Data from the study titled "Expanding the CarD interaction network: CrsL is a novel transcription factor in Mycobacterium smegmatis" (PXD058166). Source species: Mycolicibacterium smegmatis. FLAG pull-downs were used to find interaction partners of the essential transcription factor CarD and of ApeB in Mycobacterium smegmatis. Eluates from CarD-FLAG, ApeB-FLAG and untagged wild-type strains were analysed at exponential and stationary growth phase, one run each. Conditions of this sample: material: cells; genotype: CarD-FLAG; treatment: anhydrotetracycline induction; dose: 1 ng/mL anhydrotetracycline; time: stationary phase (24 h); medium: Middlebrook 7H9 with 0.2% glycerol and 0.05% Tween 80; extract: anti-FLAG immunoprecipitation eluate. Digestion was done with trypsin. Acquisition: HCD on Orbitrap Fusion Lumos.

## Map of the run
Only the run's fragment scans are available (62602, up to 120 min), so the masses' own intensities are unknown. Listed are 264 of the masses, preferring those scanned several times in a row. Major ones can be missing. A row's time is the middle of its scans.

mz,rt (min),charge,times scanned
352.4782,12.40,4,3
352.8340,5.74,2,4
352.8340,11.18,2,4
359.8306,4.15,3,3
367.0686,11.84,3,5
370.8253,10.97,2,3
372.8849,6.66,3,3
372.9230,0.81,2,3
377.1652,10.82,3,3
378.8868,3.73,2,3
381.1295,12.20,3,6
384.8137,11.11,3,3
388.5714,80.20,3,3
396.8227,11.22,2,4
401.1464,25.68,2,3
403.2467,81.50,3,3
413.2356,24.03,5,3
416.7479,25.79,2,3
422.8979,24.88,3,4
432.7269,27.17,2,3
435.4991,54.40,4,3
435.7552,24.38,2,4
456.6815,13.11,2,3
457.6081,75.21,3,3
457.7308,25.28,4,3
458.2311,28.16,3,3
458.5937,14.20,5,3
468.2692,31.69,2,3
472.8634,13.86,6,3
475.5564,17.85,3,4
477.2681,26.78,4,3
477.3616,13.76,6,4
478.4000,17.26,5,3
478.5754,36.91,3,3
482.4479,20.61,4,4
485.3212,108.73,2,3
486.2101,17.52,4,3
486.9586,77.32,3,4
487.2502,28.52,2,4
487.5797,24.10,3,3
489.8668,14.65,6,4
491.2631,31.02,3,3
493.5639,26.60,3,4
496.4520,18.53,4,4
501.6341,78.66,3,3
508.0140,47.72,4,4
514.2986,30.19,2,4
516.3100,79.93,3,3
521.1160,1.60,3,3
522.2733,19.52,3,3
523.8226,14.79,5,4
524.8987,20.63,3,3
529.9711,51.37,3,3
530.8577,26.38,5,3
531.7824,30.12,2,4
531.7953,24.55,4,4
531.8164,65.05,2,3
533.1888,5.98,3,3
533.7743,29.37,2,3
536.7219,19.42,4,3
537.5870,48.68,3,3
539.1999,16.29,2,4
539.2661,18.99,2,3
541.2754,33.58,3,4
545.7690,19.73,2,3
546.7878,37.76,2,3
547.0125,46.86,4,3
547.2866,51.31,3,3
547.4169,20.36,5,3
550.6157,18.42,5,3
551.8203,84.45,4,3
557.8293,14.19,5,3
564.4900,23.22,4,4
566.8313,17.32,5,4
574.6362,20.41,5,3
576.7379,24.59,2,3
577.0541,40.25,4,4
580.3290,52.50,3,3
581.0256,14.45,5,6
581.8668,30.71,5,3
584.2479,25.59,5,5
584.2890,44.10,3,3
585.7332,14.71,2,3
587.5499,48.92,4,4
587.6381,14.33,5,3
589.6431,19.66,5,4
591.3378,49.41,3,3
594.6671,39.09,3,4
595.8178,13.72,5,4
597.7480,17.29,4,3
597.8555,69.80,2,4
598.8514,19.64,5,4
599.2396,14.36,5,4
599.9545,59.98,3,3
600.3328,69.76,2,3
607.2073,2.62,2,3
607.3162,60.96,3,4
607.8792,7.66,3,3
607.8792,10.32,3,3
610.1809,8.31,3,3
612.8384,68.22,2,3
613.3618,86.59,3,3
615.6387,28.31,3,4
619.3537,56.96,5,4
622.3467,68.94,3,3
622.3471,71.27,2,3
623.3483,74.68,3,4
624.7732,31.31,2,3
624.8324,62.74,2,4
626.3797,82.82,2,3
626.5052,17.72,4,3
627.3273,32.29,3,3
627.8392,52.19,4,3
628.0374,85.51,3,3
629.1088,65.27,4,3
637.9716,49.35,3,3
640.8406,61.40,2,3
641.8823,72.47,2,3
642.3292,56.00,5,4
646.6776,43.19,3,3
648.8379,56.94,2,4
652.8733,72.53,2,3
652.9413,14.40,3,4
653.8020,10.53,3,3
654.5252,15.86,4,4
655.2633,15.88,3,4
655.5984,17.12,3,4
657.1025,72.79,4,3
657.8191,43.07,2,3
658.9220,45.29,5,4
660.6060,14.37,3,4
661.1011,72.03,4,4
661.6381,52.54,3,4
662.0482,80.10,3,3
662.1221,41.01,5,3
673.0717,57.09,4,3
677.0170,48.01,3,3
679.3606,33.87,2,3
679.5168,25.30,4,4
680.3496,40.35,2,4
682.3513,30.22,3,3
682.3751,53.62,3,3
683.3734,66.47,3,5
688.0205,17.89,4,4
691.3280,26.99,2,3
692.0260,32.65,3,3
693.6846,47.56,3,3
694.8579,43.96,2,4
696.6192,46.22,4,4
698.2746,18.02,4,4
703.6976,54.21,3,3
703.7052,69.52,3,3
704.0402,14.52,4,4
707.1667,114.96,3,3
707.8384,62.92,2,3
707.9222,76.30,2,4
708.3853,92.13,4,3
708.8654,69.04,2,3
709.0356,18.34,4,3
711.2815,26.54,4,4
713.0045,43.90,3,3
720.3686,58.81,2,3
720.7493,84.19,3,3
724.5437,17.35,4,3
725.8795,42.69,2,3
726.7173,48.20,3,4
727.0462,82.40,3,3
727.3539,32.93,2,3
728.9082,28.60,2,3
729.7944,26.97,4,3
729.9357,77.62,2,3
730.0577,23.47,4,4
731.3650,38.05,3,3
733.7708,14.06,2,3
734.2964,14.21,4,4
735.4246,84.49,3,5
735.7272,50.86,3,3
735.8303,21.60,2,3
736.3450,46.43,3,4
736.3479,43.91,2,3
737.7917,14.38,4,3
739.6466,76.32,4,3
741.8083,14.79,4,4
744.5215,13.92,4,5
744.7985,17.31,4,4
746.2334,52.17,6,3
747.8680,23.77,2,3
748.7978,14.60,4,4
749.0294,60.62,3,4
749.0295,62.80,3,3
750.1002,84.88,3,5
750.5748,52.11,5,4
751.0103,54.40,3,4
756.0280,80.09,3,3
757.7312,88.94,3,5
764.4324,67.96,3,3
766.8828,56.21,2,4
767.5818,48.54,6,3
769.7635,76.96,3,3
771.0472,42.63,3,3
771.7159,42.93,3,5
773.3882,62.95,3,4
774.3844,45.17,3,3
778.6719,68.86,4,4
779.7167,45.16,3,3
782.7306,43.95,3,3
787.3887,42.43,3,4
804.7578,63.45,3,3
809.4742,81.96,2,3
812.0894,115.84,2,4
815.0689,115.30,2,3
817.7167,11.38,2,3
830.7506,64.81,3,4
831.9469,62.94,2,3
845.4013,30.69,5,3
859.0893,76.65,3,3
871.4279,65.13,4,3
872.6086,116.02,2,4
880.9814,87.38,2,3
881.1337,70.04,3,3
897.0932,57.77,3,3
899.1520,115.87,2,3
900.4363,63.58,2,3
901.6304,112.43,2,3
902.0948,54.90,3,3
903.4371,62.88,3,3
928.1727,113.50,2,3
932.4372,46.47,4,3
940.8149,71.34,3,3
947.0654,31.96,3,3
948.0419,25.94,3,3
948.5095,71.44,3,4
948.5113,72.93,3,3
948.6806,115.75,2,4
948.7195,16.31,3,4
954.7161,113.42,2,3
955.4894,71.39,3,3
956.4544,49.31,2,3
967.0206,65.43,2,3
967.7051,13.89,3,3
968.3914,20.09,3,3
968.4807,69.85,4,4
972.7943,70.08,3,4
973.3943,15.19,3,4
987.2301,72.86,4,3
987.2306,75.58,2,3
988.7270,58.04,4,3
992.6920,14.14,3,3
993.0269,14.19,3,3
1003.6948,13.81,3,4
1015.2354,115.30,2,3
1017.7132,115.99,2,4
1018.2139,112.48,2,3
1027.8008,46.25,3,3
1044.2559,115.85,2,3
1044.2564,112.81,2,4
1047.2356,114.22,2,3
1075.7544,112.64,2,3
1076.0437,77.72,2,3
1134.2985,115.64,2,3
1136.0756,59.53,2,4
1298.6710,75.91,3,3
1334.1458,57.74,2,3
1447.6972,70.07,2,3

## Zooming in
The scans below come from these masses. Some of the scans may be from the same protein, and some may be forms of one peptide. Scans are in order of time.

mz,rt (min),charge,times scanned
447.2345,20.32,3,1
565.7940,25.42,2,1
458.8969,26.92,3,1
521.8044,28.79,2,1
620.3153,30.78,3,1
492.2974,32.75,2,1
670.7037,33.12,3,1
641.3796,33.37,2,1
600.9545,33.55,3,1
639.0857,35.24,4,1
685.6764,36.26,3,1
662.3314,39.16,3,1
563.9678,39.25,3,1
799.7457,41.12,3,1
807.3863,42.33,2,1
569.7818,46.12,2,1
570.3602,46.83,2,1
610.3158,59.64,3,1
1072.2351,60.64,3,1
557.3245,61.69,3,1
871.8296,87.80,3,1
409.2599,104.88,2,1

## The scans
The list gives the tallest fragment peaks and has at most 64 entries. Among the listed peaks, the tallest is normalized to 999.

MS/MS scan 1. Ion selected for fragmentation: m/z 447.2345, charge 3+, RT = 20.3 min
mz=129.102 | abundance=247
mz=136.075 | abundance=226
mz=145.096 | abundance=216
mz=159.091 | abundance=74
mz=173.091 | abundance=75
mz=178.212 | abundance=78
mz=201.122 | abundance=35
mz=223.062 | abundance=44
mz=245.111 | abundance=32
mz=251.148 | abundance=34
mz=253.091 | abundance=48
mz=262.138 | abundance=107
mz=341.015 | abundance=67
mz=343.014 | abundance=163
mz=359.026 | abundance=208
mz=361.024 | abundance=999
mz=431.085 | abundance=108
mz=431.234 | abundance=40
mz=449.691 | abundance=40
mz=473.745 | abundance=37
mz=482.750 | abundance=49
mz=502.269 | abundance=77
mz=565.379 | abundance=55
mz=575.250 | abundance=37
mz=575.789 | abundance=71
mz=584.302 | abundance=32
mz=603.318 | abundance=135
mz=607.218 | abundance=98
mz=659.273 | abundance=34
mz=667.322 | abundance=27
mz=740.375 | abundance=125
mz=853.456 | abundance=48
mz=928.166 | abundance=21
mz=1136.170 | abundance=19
Annotation: 431.234: y5, 502.269: y6, 603.318: y7, 740.375: y8, 853.456: y9, 584.302: y11++, 173.091: b2, 482.750: y10-NH3++, 575.789: y11-NH3++, 145.096: a2, 159.091: Imm-W
Hits: {"TAWQLHTAAGGAR": "99%"}
Protein: Twin-arginine translocation pathway signal (MSMEI_6634, I7FP48)

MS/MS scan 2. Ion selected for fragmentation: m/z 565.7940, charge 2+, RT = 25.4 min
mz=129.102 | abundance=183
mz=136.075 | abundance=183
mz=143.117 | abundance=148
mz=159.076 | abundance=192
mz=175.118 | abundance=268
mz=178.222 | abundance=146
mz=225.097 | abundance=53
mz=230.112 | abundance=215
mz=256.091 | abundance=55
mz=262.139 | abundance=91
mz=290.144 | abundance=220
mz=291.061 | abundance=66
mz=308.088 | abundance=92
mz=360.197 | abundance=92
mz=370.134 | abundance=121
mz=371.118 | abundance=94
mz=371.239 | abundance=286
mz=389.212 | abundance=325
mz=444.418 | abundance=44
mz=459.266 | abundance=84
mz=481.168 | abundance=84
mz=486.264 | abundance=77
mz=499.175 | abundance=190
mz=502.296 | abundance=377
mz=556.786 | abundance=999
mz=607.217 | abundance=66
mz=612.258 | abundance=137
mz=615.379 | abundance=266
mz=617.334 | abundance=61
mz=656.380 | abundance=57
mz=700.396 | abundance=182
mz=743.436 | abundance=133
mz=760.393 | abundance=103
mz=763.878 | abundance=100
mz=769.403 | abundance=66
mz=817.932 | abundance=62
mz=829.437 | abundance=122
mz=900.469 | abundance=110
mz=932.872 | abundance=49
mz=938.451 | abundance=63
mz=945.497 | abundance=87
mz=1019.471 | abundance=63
Annotation: 175.118: y1, 290.144: y2, 389.212: y3, 502.296: y4, 615.379: y5, 743.436: y6, 945.497: y8, 256.091: b3-NH3, 370.134: b4-H2O, 371.118: b4-NH3, 499.175: b5-NH3, 612.258: b6-NH3, 938.451: b9-H2O, 556.786: parent-H2O++
Hits: {"QGSDQLLVDR": "99%"}
Protein: ESX-1 secretion system ATPase EccB1 (eccB1, A0QNJ0)

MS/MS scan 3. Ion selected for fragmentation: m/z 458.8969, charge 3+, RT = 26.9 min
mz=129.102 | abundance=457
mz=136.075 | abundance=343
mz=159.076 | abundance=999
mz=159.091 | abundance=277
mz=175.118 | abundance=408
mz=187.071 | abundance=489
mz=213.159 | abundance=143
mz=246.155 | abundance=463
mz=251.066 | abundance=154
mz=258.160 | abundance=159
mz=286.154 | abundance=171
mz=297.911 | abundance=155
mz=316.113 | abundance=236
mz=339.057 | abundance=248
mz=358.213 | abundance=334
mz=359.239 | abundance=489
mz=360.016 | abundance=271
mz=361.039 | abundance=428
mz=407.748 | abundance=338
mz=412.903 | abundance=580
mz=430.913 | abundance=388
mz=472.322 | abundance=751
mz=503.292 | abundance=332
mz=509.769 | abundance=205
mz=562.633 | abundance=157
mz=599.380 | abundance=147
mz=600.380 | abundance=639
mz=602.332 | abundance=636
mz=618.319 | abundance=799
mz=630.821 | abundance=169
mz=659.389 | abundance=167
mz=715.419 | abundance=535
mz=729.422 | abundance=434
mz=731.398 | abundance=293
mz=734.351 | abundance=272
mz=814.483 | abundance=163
Annotation: 175.118: y1, 602.332: y5, 715.419: y6, 358.213: y6++, 814.483: y7, 407.748: y7++, 159.091: Imm-W
Hits: {"DGSDWVLNGQKR": "85%"}
Protein: Acyl-CoA dehydrogenase (MSMEG_3982, A0QZD1)
Likely interfering peptide: DAEQLIAR/2 at m/z 458.25, with 187.071: b2, 246.155: y2, 316.113: b3, 359.239: y3, 472.322: y4, 600.380: y5, 729.422: y6

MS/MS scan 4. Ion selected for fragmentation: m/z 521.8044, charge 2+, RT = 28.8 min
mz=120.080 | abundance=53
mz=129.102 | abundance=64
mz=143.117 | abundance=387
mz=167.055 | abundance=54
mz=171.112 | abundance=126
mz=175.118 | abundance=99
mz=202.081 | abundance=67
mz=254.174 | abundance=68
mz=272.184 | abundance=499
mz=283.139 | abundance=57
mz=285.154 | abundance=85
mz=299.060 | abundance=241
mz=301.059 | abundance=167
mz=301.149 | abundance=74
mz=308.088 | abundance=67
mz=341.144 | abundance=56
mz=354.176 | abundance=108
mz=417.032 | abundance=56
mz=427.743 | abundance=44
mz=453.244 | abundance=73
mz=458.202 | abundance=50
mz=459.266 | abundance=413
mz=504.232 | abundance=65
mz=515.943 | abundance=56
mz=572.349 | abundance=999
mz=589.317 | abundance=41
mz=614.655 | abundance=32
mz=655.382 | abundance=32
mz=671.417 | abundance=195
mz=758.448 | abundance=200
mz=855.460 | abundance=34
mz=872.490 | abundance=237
Annotation: 175.118: y1, 459.266: y4, 572.349: y5, 671.417: y6, 758.448: y7, 872.490: y8, 171.112: b2, 285.154: b3, 855.460: y8-NH3, 427.743: y8-H2O++, 354.176: b4-H2O, 453.244: b5-H2O, 143.117: a2, 202.081: internal NS, 283.139: internal NSV-H2O, 301.149: internal NSV
Hits: {"GINSVIGVQR": "99%"}
Protein: Twin-arginine translocation pathway signal (MSMEI_6634, I7FP48)

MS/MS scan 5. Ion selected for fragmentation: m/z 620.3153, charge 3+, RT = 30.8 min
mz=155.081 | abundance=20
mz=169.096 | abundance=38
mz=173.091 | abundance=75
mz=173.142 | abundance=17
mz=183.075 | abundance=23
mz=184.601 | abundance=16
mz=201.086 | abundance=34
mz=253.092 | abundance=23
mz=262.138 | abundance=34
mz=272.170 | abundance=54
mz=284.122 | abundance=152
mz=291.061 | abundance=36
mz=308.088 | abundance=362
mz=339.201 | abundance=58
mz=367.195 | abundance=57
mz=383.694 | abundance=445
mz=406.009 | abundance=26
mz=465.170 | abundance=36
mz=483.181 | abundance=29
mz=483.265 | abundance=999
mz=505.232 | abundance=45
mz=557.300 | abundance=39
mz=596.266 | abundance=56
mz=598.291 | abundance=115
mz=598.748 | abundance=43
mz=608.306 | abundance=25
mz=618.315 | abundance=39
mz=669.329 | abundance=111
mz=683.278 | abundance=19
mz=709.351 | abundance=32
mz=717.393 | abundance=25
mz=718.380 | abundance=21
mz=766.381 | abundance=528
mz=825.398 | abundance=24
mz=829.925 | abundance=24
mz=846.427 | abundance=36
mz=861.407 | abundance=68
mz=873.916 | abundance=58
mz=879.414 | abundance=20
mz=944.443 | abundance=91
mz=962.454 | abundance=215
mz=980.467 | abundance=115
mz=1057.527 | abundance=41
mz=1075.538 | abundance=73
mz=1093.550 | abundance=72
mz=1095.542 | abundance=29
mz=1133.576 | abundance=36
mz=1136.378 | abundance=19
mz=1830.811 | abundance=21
Annotation: 272.170: y2, 483.265: y4, 598.291: y5, 669.329: y6, 766.381: y7, 383.694: y7++, 1095.542: y10, 829.925: y15++, 201.086: b2, 879.414: b8, 980.467: b9, 1093.550: b10, 183.075: b2-H2O, 367.195: b4-H2O, 861.407: b8-H2O, 962.454: b9-H2O, 1075.538: b10-H2O, 173.091: a2, 169.096: internal PA, 253.092: internal HD, 284.122: internal PAD, 483.181: internal EHDT
Hits: {"EAALIEHDTLPADPNPR": "99%"}
Protein: ESX-1 secretion system ATPase EccB1 (eccB1, A0QNJ0)

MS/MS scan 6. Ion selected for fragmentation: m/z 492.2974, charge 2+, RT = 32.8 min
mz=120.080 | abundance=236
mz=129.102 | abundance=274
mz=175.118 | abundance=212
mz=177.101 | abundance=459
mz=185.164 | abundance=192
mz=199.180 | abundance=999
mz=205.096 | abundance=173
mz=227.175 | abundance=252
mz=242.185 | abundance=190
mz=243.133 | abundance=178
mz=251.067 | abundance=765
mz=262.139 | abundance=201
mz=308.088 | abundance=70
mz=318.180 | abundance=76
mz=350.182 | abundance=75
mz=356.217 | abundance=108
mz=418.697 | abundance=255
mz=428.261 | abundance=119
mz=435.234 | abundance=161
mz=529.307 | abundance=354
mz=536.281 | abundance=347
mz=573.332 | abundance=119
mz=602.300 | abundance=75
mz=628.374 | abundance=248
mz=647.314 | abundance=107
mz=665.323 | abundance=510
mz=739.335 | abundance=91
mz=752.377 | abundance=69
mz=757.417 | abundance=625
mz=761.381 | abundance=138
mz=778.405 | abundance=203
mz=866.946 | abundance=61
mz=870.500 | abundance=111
Annotation: 175.118: y1, 428.261: y4, 529.307: y5, 628.374: y6, 757.417: y7, 870.500: y8, 227.175: b2, 356.217: b3, 199.180: a2
Hits: {"ILEVTGVPR": "99%"}
Protein: Galactan 5-O-arabinofuranosyltransferase (aftA, A0R611)

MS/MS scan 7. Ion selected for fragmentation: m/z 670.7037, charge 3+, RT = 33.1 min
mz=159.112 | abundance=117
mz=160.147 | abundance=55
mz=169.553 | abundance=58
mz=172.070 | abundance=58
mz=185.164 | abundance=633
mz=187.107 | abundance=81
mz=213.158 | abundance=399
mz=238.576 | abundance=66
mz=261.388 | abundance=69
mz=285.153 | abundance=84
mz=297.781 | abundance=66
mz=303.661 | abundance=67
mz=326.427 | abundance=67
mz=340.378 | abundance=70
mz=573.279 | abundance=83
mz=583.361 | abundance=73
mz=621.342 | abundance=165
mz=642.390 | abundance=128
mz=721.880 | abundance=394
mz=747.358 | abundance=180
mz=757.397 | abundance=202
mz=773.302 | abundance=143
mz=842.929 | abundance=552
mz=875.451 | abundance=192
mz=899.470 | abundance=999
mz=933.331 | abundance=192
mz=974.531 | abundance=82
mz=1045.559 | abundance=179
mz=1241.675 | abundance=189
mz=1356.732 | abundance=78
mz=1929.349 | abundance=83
Annotation: 747.358: y6, 875.451: y7, 1045.559: y9, 1241.675: y11, 621.342: y11++, 721.880: y13++, 757.397: y14++, 842.929: y16++, 899.470: y17++, 213.158: b2, 185.164: a2, 172.070: internal GN, 285.153: internal LGN
Hits: {"LVLGNASNPVAVKSEELNR": "99%"}
Protein: ESX-1 secretion system ATPase EccB1 (eccB1, A0QNJ0)

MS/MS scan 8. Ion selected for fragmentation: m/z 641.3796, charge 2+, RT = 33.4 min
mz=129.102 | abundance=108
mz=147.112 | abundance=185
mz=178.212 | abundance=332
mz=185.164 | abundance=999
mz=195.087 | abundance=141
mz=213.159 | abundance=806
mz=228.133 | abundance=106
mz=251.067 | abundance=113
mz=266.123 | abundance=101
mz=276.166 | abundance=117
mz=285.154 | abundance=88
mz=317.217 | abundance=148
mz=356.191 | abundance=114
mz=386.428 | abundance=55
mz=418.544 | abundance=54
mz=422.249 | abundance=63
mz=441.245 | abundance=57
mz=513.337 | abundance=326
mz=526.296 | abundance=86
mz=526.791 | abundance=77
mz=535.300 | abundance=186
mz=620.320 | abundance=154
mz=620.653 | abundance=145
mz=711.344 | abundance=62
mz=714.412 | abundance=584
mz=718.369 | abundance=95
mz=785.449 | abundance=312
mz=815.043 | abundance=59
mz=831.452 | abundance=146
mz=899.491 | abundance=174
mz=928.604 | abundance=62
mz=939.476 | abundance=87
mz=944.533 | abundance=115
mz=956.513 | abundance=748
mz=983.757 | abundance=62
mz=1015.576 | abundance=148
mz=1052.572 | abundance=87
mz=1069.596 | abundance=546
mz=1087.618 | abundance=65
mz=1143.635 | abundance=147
Relative to scan 7, this peptide measures about 728.34 Da lighter. Shared peaks include scan 7's b2. Shifted by that mass, divided by the ion's charge: that scan's y7 to 147.112 (y1 here), y9 to 317.217 (y3 here), y11 to 513.337 (y5 here), y17++ to 535.300 (y11++ here).
Annotation: 147.112: y1, 317.217: y3, 513.337: y5, 714.412: y7, 785.449: y8, 899.491: y9, 956.513: y10, 1069.596: y11, 535.300: y11++, 213.159: b2, 129.102: y1-H2O, 441.245: y9-H2O++, 1052.572: y11-NH3, 526.296: y11-H2O++, 526.791: y11-NH3++, 185.164: a2, 285.154: internal LGN, 356.191: internal LGNA
Hits: {"LVLGNASNPVAVK": "99%"}
Protein: ESX-1 secretion system ATPase EccB1 (eccB1, A0QNJ0)

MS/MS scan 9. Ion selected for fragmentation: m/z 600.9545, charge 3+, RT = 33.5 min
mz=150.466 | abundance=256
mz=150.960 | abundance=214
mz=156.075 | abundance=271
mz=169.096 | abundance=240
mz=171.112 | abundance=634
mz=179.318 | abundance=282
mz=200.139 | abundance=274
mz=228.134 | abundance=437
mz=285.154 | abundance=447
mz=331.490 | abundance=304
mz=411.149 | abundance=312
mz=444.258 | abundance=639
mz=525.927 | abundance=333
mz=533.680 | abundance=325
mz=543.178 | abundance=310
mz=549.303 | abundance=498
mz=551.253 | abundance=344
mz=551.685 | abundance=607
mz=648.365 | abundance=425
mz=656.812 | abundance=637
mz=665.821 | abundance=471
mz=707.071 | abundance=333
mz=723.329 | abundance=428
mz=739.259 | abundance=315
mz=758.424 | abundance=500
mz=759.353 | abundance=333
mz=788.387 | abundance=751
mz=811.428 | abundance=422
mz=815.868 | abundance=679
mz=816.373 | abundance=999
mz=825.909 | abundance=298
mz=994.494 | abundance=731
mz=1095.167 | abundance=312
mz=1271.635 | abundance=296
Annotation: 758.424: y7, 665.821: y11++, 723.329: y12++, 815.868: y14++, 171.112: b2, 285.154: b3, 656.812: y11-H2O++, 816.373: y14++ M+1
Hits: {"AVNADEPC(cam)WGFGPKPR": "90%"}
Protein: Mycothiol-dependent maleylpyruvate isomerase metal-binding domain-containing protein (MSMEI_0429, I7F5N8)

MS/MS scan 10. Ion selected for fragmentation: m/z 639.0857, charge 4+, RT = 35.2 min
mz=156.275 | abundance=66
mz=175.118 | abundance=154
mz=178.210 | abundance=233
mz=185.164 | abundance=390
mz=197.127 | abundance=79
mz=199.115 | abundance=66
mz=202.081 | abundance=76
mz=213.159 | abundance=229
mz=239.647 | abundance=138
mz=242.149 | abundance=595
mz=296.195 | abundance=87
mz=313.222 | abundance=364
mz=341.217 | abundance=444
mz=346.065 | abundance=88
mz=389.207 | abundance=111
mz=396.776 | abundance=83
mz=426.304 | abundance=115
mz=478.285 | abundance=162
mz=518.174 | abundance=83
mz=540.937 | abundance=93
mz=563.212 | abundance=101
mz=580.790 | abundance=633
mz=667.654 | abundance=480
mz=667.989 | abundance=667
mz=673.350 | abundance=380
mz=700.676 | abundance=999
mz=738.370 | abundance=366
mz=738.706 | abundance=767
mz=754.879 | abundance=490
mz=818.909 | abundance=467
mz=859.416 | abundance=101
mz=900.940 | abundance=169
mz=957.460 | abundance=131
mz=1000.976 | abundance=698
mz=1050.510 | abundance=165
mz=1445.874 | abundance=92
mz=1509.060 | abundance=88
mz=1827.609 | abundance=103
Annotation: 175.118: y1, 478.285: y3, 239.647: y3++, 580.790: y11++, 673.350: y13++, 754.879: y14++, 818.909: y15++, 957.460: y17++, 1000.976: y18++, 667.654: y18+++, 1050.510: y19++, 700.676: y19+++, 738.370: y20+++, 242.149: b3, 341.217: b4, 313.222: a4, 185.164: internal LV-CO, 202.081: internal SN, 213.159: internal LV, 667.989: y18+++ M+1, 738.706: y20+++ M+1
Hits: {"AGLVIVSNYQYGKPGGTAPSDFRR": "99%"}
Protein: Twin-arginine translocation pathway signal (MSMEI_6634, I7FP48)

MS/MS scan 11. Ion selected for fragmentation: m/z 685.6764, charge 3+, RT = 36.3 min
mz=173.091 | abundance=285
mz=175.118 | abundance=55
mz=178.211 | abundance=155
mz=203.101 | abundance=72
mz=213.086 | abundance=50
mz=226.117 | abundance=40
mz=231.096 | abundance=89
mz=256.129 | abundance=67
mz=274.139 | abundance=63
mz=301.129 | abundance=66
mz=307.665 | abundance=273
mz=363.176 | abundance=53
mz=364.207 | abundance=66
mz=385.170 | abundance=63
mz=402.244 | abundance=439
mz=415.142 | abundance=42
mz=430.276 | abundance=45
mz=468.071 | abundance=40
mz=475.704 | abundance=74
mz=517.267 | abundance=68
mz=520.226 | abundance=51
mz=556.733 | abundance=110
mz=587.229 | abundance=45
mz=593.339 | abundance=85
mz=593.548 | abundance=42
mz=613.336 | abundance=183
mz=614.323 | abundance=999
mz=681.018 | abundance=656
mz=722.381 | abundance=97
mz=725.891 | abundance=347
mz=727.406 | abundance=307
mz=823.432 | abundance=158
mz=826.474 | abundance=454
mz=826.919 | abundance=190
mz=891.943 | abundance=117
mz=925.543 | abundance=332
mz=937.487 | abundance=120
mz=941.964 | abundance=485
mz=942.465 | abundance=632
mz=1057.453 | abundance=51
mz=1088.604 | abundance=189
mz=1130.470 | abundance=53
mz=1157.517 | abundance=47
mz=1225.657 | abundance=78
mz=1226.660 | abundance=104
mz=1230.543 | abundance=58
Annotation: 175.118: y1, 402.244: y4, 517.267: y5, 614.323: y6, 307.665: y6++, 727.406: y7, 364.207: y7++, 826.474: y8, 925.543: y9, 1088.604: y10, 1225.657: y11, 613.336: y11++, 725.891: y13++, 826.919: y15++, 941.964: y17++, 173.091: b2, 274.139: b3, 1130.470: b10, 256.129: b3-H2O, 385.170: b4-H2O, 587.229: b6-H2O, 556.733: b10-H2O++, 203.101: internal TE-CO, 213.086: internal DP, 226.117: internal PQ, 231.096: internal TE, 301.129: internal HY, 363.176: internal PQH, 942.465: y17++ M+1, 1226.660: y11 M+1
Hits: {"TATESDPQHYVVLPDGVAR": "99%"}
Protein: ESX-1 secretion system ATPase EccB1 (eccB1, A0QNJ0)

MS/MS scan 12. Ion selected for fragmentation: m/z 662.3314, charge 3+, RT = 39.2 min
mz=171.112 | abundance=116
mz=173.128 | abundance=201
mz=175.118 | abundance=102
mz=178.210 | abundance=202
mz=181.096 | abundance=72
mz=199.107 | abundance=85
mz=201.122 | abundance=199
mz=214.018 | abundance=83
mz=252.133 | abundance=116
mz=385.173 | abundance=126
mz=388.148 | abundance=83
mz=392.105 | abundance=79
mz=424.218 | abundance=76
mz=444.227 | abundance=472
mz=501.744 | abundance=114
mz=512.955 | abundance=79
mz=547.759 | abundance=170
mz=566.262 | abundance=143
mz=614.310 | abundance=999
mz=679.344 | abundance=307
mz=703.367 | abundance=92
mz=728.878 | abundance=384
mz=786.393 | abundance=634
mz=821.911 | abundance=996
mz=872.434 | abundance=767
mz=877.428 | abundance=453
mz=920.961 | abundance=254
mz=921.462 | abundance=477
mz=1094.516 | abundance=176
Annotation: 175.118: y1, 181.096: y3++, 444.227: y7++, 501.744: y8++, 566.262: y9++, 679.344: y11++, 728.878: y12++, 786.393: y13++, 821.911: y14++, 872.434: y15++, 920.961: y16++, 614.310: y16+++, 171.112: internal PT-CO, 199.107: internal PT, 385.173: internal PTAD, 921.462: y16++ M+1
Hits: {"GSPTADVILEDC(cam)RIPGER": "99%"}
Protein: Acyl-CoA dehydrogenase (MSMEG_3982, A0QZD1)

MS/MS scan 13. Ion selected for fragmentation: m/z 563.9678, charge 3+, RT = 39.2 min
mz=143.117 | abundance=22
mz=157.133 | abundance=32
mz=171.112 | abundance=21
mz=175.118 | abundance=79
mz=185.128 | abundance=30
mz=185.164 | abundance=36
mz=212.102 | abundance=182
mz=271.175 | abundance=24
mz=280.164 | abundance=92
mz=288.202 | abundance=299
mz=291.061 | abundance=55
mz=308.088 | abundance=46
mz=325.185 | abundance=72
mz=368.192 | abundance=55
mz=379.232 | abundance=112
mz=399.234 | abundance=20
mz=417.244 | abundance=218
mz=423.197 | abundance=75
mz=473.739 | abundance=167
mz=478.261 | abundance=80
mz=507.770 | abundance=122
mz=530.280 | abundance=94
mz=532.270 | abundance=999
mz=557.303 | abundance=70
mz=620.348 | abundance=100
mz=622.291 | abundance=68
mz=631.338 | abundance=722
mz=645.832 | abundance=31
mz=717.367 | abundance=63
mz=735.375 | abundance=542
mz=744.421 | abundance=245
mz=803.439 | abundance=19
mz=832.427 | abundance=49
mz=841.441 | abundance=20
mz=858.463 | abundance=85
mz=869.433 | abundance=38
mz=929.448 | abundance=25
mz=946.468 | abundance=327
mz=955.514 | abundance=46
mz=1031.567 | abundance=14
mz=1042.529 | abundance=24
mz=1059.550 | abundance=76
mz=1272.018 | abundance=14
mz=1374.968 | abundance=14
Annotation: 175.118: y1, 288.202: y2, 417.244: y3, 532.270: y4, 631.338: y5, 744.421: y6, 858.463: y7, 955.514: y8, 478.261: y8++, 185.128: b2, 620.348: b6, 735.375: b7, 368.192: b7++, 832.427: b8, 946.468: b9, 473.739: b9++, 1059.550: b10, 530.280: b10++, 271.175: y2-NH3, 399.234: y3-H2O, 841.441: y7-NH3, 717.367: b7-H2O, 929.448: b9-NH3, 1042.529: b10-NH3, 157.133: a2, 143.117: internal GL-CO, 171.112: internal GL, 212.102: internal PN, 325.185: internal PNL, 423.197: internal HGLD
Hits: {"LAQHGLDPNLVDEIR": "99%"}
Protein: DUF5313 domain-containing protein (MSMEG_0537, A0QPW0)

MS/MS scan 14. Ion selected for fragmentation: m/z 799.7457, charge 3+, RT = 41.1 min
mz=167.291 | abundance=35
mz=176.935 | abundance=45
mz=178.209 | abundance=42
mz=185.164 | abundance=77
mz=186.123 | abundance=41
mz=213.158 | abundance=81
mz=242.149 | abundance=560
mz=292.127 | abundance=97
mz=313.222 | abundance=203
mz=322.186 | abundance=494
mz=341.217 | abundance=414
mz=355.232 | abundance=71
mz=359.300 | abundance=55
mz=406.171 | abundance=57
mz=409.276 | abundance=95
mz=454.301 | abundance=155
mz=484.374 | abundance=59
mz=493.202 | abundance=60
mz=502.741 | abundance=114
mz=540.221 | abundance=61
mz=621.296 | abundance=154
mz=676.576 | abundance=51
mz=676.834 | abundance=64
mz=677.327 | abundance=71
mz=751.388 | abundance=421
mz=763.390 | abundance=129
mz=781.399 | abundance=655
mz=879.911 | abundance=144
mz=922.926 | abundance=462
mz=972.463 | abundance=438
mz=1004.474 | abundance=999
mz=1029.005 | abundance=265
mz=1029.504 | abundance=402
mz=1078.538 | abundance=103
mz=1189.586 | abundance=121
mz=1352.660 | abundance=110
Compared with scan 10, this peptide measures about 156.10 Da lighter. Recurring here: scan 10's b3 and b4. Shifted by that mass, divided by the ion's charge: scan 10's y3 to 322.186 (y2 here), y11++ to 502.741 (y10++ here), y14++ to 676.834 (y13++ here), y18++ to 922.926 (y17++ here), y19++ to 972.463 (y18++ here).
Annotation: 322.186: y2, 621.296: y5, 1004.474: y10, 502.741: y10++, 1189.586: y12, 1352.660: y13, 676.834: y13++, 922.926: y17++, 972.463: y18++, 1029.005: y19++, 1078.538: y20++, 242.149: b3, 341.217: b4, 454.301: b5, 1029.504: b21-H2O++, 313.222: a4, 185.164: internal LV-CO, 186.123: internal GK, 213.158: internal LV, 292.127: internal YQ, 406.171: internal NYQ, 493.202: internal SNYQ
Hits: {"AGLVIVSNYQYGKPGGTAPSDFR": "90%"}
Protein: Twin-arginine translocation pathway signal (MSMEI_6634, I7FP48)

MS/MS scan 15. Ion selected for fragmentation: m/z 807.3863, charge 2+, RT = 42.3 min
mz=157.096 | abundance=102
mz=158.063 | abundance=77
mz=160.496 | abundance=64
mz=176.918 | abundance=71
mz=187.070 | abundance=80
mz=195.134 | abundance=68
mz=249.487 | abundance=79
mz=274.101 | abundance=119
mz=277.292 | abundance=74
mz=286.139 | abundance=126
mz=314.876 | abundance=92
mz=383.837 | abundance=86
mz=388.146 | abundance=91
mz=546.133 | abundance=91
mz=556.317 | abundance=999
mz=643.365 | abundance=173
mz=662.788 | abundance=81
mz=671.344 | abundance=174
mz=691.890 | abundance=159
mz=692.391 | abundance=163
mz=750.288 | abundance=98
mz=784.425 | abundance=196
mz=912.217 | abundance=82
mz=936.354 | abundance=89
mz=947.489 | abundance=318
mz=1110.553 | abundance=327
Annotation: 556.317: y5, 671.344: y6, 784.425: y7, 947.489: y8, 1110.553: y9, 157.096: b2, 286.139: b3, 187.070: internal GE, 274.101: internal GES
Hits: {"VGESMYYIDPQGVR": "99%"}
Protein: ESX-1 secretion system ATPase EccB1 (eccB1, A0QNJ0)

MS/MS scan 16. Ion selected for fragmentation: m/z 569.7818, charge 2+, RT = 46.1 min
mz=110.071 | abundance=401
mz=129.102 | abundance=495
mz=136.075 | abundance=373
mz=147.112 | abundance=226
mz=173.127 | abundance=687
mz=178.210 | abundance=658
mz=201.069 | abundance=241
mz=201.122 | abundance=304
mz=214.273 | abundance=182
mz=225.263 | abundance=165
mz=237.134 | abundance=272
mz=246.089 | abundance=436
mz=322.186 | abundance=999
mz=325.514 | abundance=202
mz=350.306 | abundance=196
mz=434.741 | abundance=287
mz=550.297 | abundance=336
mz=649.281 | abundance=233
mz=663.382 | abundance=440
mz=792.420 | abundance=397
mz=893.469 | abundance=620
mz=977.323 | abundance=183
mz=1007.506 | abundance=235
Annotation: 322.186: y2, 550.297: y4, 663.382: y5, 792.420: y6, 893.469: y7, 1007.506: y8, 246.089: b2
Hits: {"MNTELLDFR": "99%"}
Protein: Acyl-CoA dehydrogenase (MSMEG_3982, A0QZD1)

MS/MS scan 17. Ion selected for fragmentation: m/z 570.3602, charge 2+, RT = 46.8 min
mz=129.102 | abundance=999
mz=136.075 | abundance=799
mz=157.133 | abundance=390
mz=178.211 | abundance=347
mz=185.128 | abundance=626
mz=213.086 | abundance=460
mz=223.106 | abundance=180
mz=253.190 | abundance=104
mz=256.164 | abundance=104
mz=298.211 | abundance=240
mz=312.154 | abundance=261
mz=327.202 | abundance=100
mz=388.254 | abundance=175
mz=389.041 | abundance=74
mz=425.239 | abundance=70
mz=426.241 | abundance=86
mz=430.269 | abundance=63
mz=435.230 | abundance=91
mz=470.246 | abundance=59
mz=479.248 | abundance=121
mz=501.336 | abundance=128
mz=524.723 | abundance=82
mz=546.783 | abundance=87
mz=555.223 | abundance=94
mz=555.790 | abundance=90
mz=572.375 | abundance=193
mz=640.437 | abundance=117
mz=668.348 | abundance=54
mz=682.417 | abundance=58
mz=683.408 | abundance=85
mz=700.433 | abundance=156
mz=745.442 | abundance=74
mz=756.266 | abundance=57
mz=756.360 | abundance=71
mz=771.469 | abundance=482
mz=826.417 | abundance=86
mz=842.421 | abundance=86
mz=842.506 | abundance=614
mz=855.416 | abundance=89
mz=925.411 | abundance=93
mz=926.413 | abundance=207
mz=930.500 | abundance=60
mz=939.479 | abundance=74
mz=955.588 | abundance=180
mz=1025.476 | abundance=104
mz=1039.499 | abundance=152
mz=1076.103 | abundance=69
Annotation: 388.254: y4, 501.336: y5, 572.375: y6, 700.433: y7, 771.469: y8, 842.506: y9, 955.588: y10, 185.128: b2, 298.211: b3, 129.102: y1-H2O, 683.408: y7-NH3, 157.133: a2, 256.164: internal IAA
Hits: {"ALIAAQALGLAK": "99%"}
Protein: Acyl-CoA dehydrogenase (MSMEG_3982, A0QZD1)

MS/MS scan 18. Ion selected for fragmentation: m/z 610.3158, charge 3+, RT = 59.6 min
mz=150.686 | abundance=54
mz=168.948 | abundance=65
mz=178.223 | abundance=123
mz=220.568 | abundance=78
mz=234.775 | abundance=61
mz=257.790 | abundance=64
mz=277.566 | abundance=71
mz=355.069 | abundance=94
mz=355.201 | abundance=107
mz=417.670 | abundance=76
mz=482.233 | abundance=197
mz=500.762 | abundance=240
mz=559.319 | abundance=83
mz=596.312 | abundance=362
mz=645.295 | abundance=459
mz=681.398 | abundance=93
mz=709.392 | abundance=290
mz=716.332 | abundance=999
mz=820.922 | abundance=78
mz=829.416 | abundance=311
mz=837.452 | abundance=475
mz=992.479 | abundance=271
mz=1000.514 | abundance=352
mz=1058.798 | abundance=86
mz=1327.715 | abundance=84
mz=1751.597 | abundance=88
Annotation: 482.233: y4, 645.295: y5, 716.332: y6, 829.416: y7, 992.479: y8, 596.312: b5, 709.392: b6, 355.201: b6++, 837.452: b7, 1000.514: b8, 500.762: b8++, 681.398: a6
Hits: {"DRPNLLQYIAYSYGR": "99%"}
Protein: DUF5313 domain-containing protein (MSMEG_0537, A0QPW0)

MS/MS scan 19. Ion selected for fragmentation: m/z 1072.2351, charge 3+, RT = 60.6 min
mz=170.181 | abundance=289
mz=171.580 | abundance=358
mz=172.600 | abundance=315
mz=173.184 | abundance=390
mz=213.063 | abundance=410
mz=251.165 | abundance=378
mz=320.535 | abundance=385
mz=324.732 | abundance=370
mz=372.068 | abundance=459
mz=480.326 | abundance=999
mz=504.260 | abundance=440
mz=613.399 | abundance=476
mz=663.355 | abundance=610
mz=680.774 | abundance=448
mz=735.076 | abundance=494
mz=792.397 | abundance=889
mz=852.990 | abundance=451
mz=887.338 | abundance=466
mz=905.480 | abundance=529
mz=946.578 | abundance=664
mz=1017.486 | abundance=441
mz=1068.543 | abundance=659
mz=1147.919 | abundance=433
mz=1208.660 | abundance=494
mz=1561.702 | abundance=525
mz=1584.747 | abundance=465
Annotation: 663.355: y6, 792.397: y7, 905.480: y8, 1068.543: y9, 1584.747: y15, 480.326: b4, 946.578: b9
Hits: {"RLPLPANAIGTGIDQIGGDSTVYIEGGQFVR": "60%"}
Protein: ESX-1 secretion system ATPase EccB1 (eccB1, A0QNJ0), if the peptide is right

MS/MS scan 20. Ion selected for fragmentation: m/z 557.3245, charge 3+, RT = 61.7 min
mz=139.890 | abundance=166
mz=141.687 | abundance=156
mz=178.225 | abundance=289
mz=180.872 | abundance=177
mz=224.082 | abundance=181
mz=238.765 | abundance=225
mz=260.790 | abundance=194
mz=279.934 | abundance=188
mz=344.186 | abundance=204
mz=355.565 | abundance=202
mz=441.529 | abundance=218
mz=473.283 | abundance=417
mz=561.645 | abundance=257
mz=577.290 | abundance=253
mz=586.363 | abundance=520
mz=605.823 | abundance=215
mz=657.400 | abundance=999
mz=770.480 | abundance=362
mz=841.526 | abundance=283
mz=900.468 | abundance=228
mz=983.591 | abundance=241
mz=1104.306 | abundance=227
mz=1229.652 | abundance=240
Annotation: 473.283: y4, 586.363: y5, 657.400: y6, 770.480: y7, 841.526: y8, 983.591: y10, 900.468: b10
Hits: {"TTTAVNVAAALALQGLR": "90%"}
Protein: Soj family protein (MSMEG_6939, A0R7J4)

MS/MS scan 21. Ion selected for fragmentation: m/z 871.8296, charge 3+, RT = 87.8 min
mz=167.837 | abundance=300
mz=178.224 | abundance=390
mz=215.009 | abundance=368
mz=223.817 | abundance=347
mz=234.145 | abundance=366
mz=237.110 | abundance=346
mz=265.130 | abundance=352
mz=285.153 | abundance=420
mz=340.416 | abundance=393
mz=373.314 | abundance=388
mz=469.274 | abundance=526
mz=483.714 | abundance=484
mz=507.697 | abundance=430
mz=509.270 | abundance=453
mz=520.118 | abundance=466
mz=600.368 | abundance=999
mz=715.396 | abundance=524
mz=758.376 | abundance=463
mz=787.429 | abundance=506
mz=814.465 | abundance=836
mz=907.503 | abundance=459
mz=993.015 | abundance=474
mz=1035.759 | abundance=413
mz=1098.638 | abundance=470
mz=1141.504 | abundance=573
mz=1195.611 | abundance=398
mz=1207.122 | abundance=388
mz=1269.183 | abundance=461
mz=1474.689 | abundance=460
Annotation: 234.145: y2, 600.368: y6, 715.396: y7, 814.465: y8, 285.153: b3, 469.274: b5, 907.503: b10, 509.270: b6-NH3
Hits: {"NLGLAGPVNAPWQVVGLLVDGPVLSK": "90%"}
Protein: ESX-1 secretion system ATPase EccB1 (eccB1, A0QNJ0)

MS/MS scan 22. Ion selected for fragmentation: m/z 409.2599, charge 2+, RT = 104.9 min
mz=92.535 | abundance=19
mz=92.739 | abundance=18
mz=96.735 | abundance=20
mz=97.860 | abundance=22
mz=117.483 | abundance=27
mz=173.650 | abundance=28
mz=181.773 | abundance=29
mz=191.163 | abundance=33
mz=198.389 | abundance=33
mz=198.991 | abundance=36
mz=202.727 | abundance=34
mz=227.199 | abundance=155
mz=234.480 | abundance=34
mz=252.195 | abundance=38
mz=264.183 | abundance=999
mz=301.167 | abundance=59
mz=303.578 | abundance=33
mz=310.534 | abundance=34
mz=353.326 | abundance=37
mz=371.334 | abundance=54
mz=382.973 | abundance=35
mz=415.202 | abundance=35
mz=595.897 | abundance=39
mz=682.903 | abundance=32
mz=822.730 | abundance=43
Annotation: no assignments
Hits: not identified

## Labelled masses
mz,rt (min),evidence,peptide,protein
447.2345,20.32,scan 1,TAWQLHTAAGGAR,Twin-arginine translocation pathway signal (I7FP48)
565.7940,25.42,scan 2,QGSDQLLVDR,eccB1
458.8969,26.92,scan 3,DGSDWVLNGQKR,Acyl-CoA dehydrogenase (A0QZD1)
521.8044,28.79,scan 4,GINSVIGVQR,Twin-arginine translocation pathway signal (I7FP48)
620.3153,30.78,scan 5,EAALIEHDTLPADPNPR,eccB1
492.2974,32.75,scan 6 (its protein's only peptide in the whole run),ILEVTGVPR,aftA (rests on one peptide)
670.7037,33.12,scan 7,LVLGNASNPVAVKSEELNR,eccB1
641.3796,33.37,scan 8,LVLGNASNPVAVK,eccB1
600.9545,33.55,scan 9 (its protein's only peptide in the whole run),AVNADEPC(cam)WGFGPKPR,Mycothiol-dependent maleylpyruvate isomerase metal-binding domain-containing protein (I7F5N8) (rests on one peptide)
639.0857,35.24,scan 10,AGLVIVSNYQYGKPGGTAPSDFRR,Twin-arginine translocation pathway signal (I7FP48)
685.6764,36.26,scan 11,TATESDPQHYVVLPDGVAR,eccB1
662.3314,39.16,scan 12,GSPTADVILEDC(cam)RIPGER,Acyl-CoA dehydrogenase (A0QZD1)
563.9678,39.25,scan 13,LAQHGLDPNLVDEIR,DUF5313 domain-containing protein (A0QPW0)
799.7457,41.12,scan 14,AGLVIVSNYQYGKPGGTAPSDFR,Twin-arginine translocation pathway signal (I7FP48)
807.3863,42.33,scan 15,VGESMYYIDPQGVR,eccB1
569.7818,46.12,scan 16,MNTELLDFR,Acyl-CoA dehydrogenase (A0QZD1)
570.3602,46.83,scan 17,ALIAAQALGLAK,Acyl-CoA dehydrogenase (A0QZD1)
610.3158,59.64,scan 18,DRPNLLQYIAYSYGR,DUF5313 domain-containing protein (A0QPW0)
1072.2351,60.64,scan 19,RLPLPANAIGTGIDQIGGDSTVYIEGGQFVR (uncertain),"eccB1, if the peptide is right"
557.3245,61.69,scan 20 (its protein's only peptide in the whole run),TTTAVNVAAALALQGLR,Soj family protein (A0R7J4) (rests on one peptide)
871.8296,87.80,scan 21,NLGLAGPVNAPWQVVGLLVDGPVLSK,eccB1
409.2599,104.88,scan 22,not assigned,-

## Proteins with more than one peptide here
- Scans 1, 4, 10 and 14: 4 peptides of Twin-arginine translocation pathway signal (MSMEI_6634, I7FP48). These scans cover residues 95-118, 129-141 and 168-177 of its 261 residues.
- Scans 2, 5, 7, 8, 11, 15 and 21: 7 peptides of ESX-1 secretion system ATPase EccB1 (eccB1, A0QNJ0). These scans cover residues 71-80, 106-124, 272-290, 406-419 and 430-472 of its 479 residues. Scan 19 may belong here too.
- Scans 3, 12, 16 and 17: 4 peptides of Acyl-CoA dehydrogenase (MSMEG_3982, A0QZD1). These scans cover residues 1-9, 139-150, 198-215 and 236-247 of its 377 residues.
- Scans 13 and 18: 2 peptides of DUF5313 domain-containing protein (MSMEG_0537, A0QPW0). These scans cover residues 8-22 and 97-111 of its 142 residues.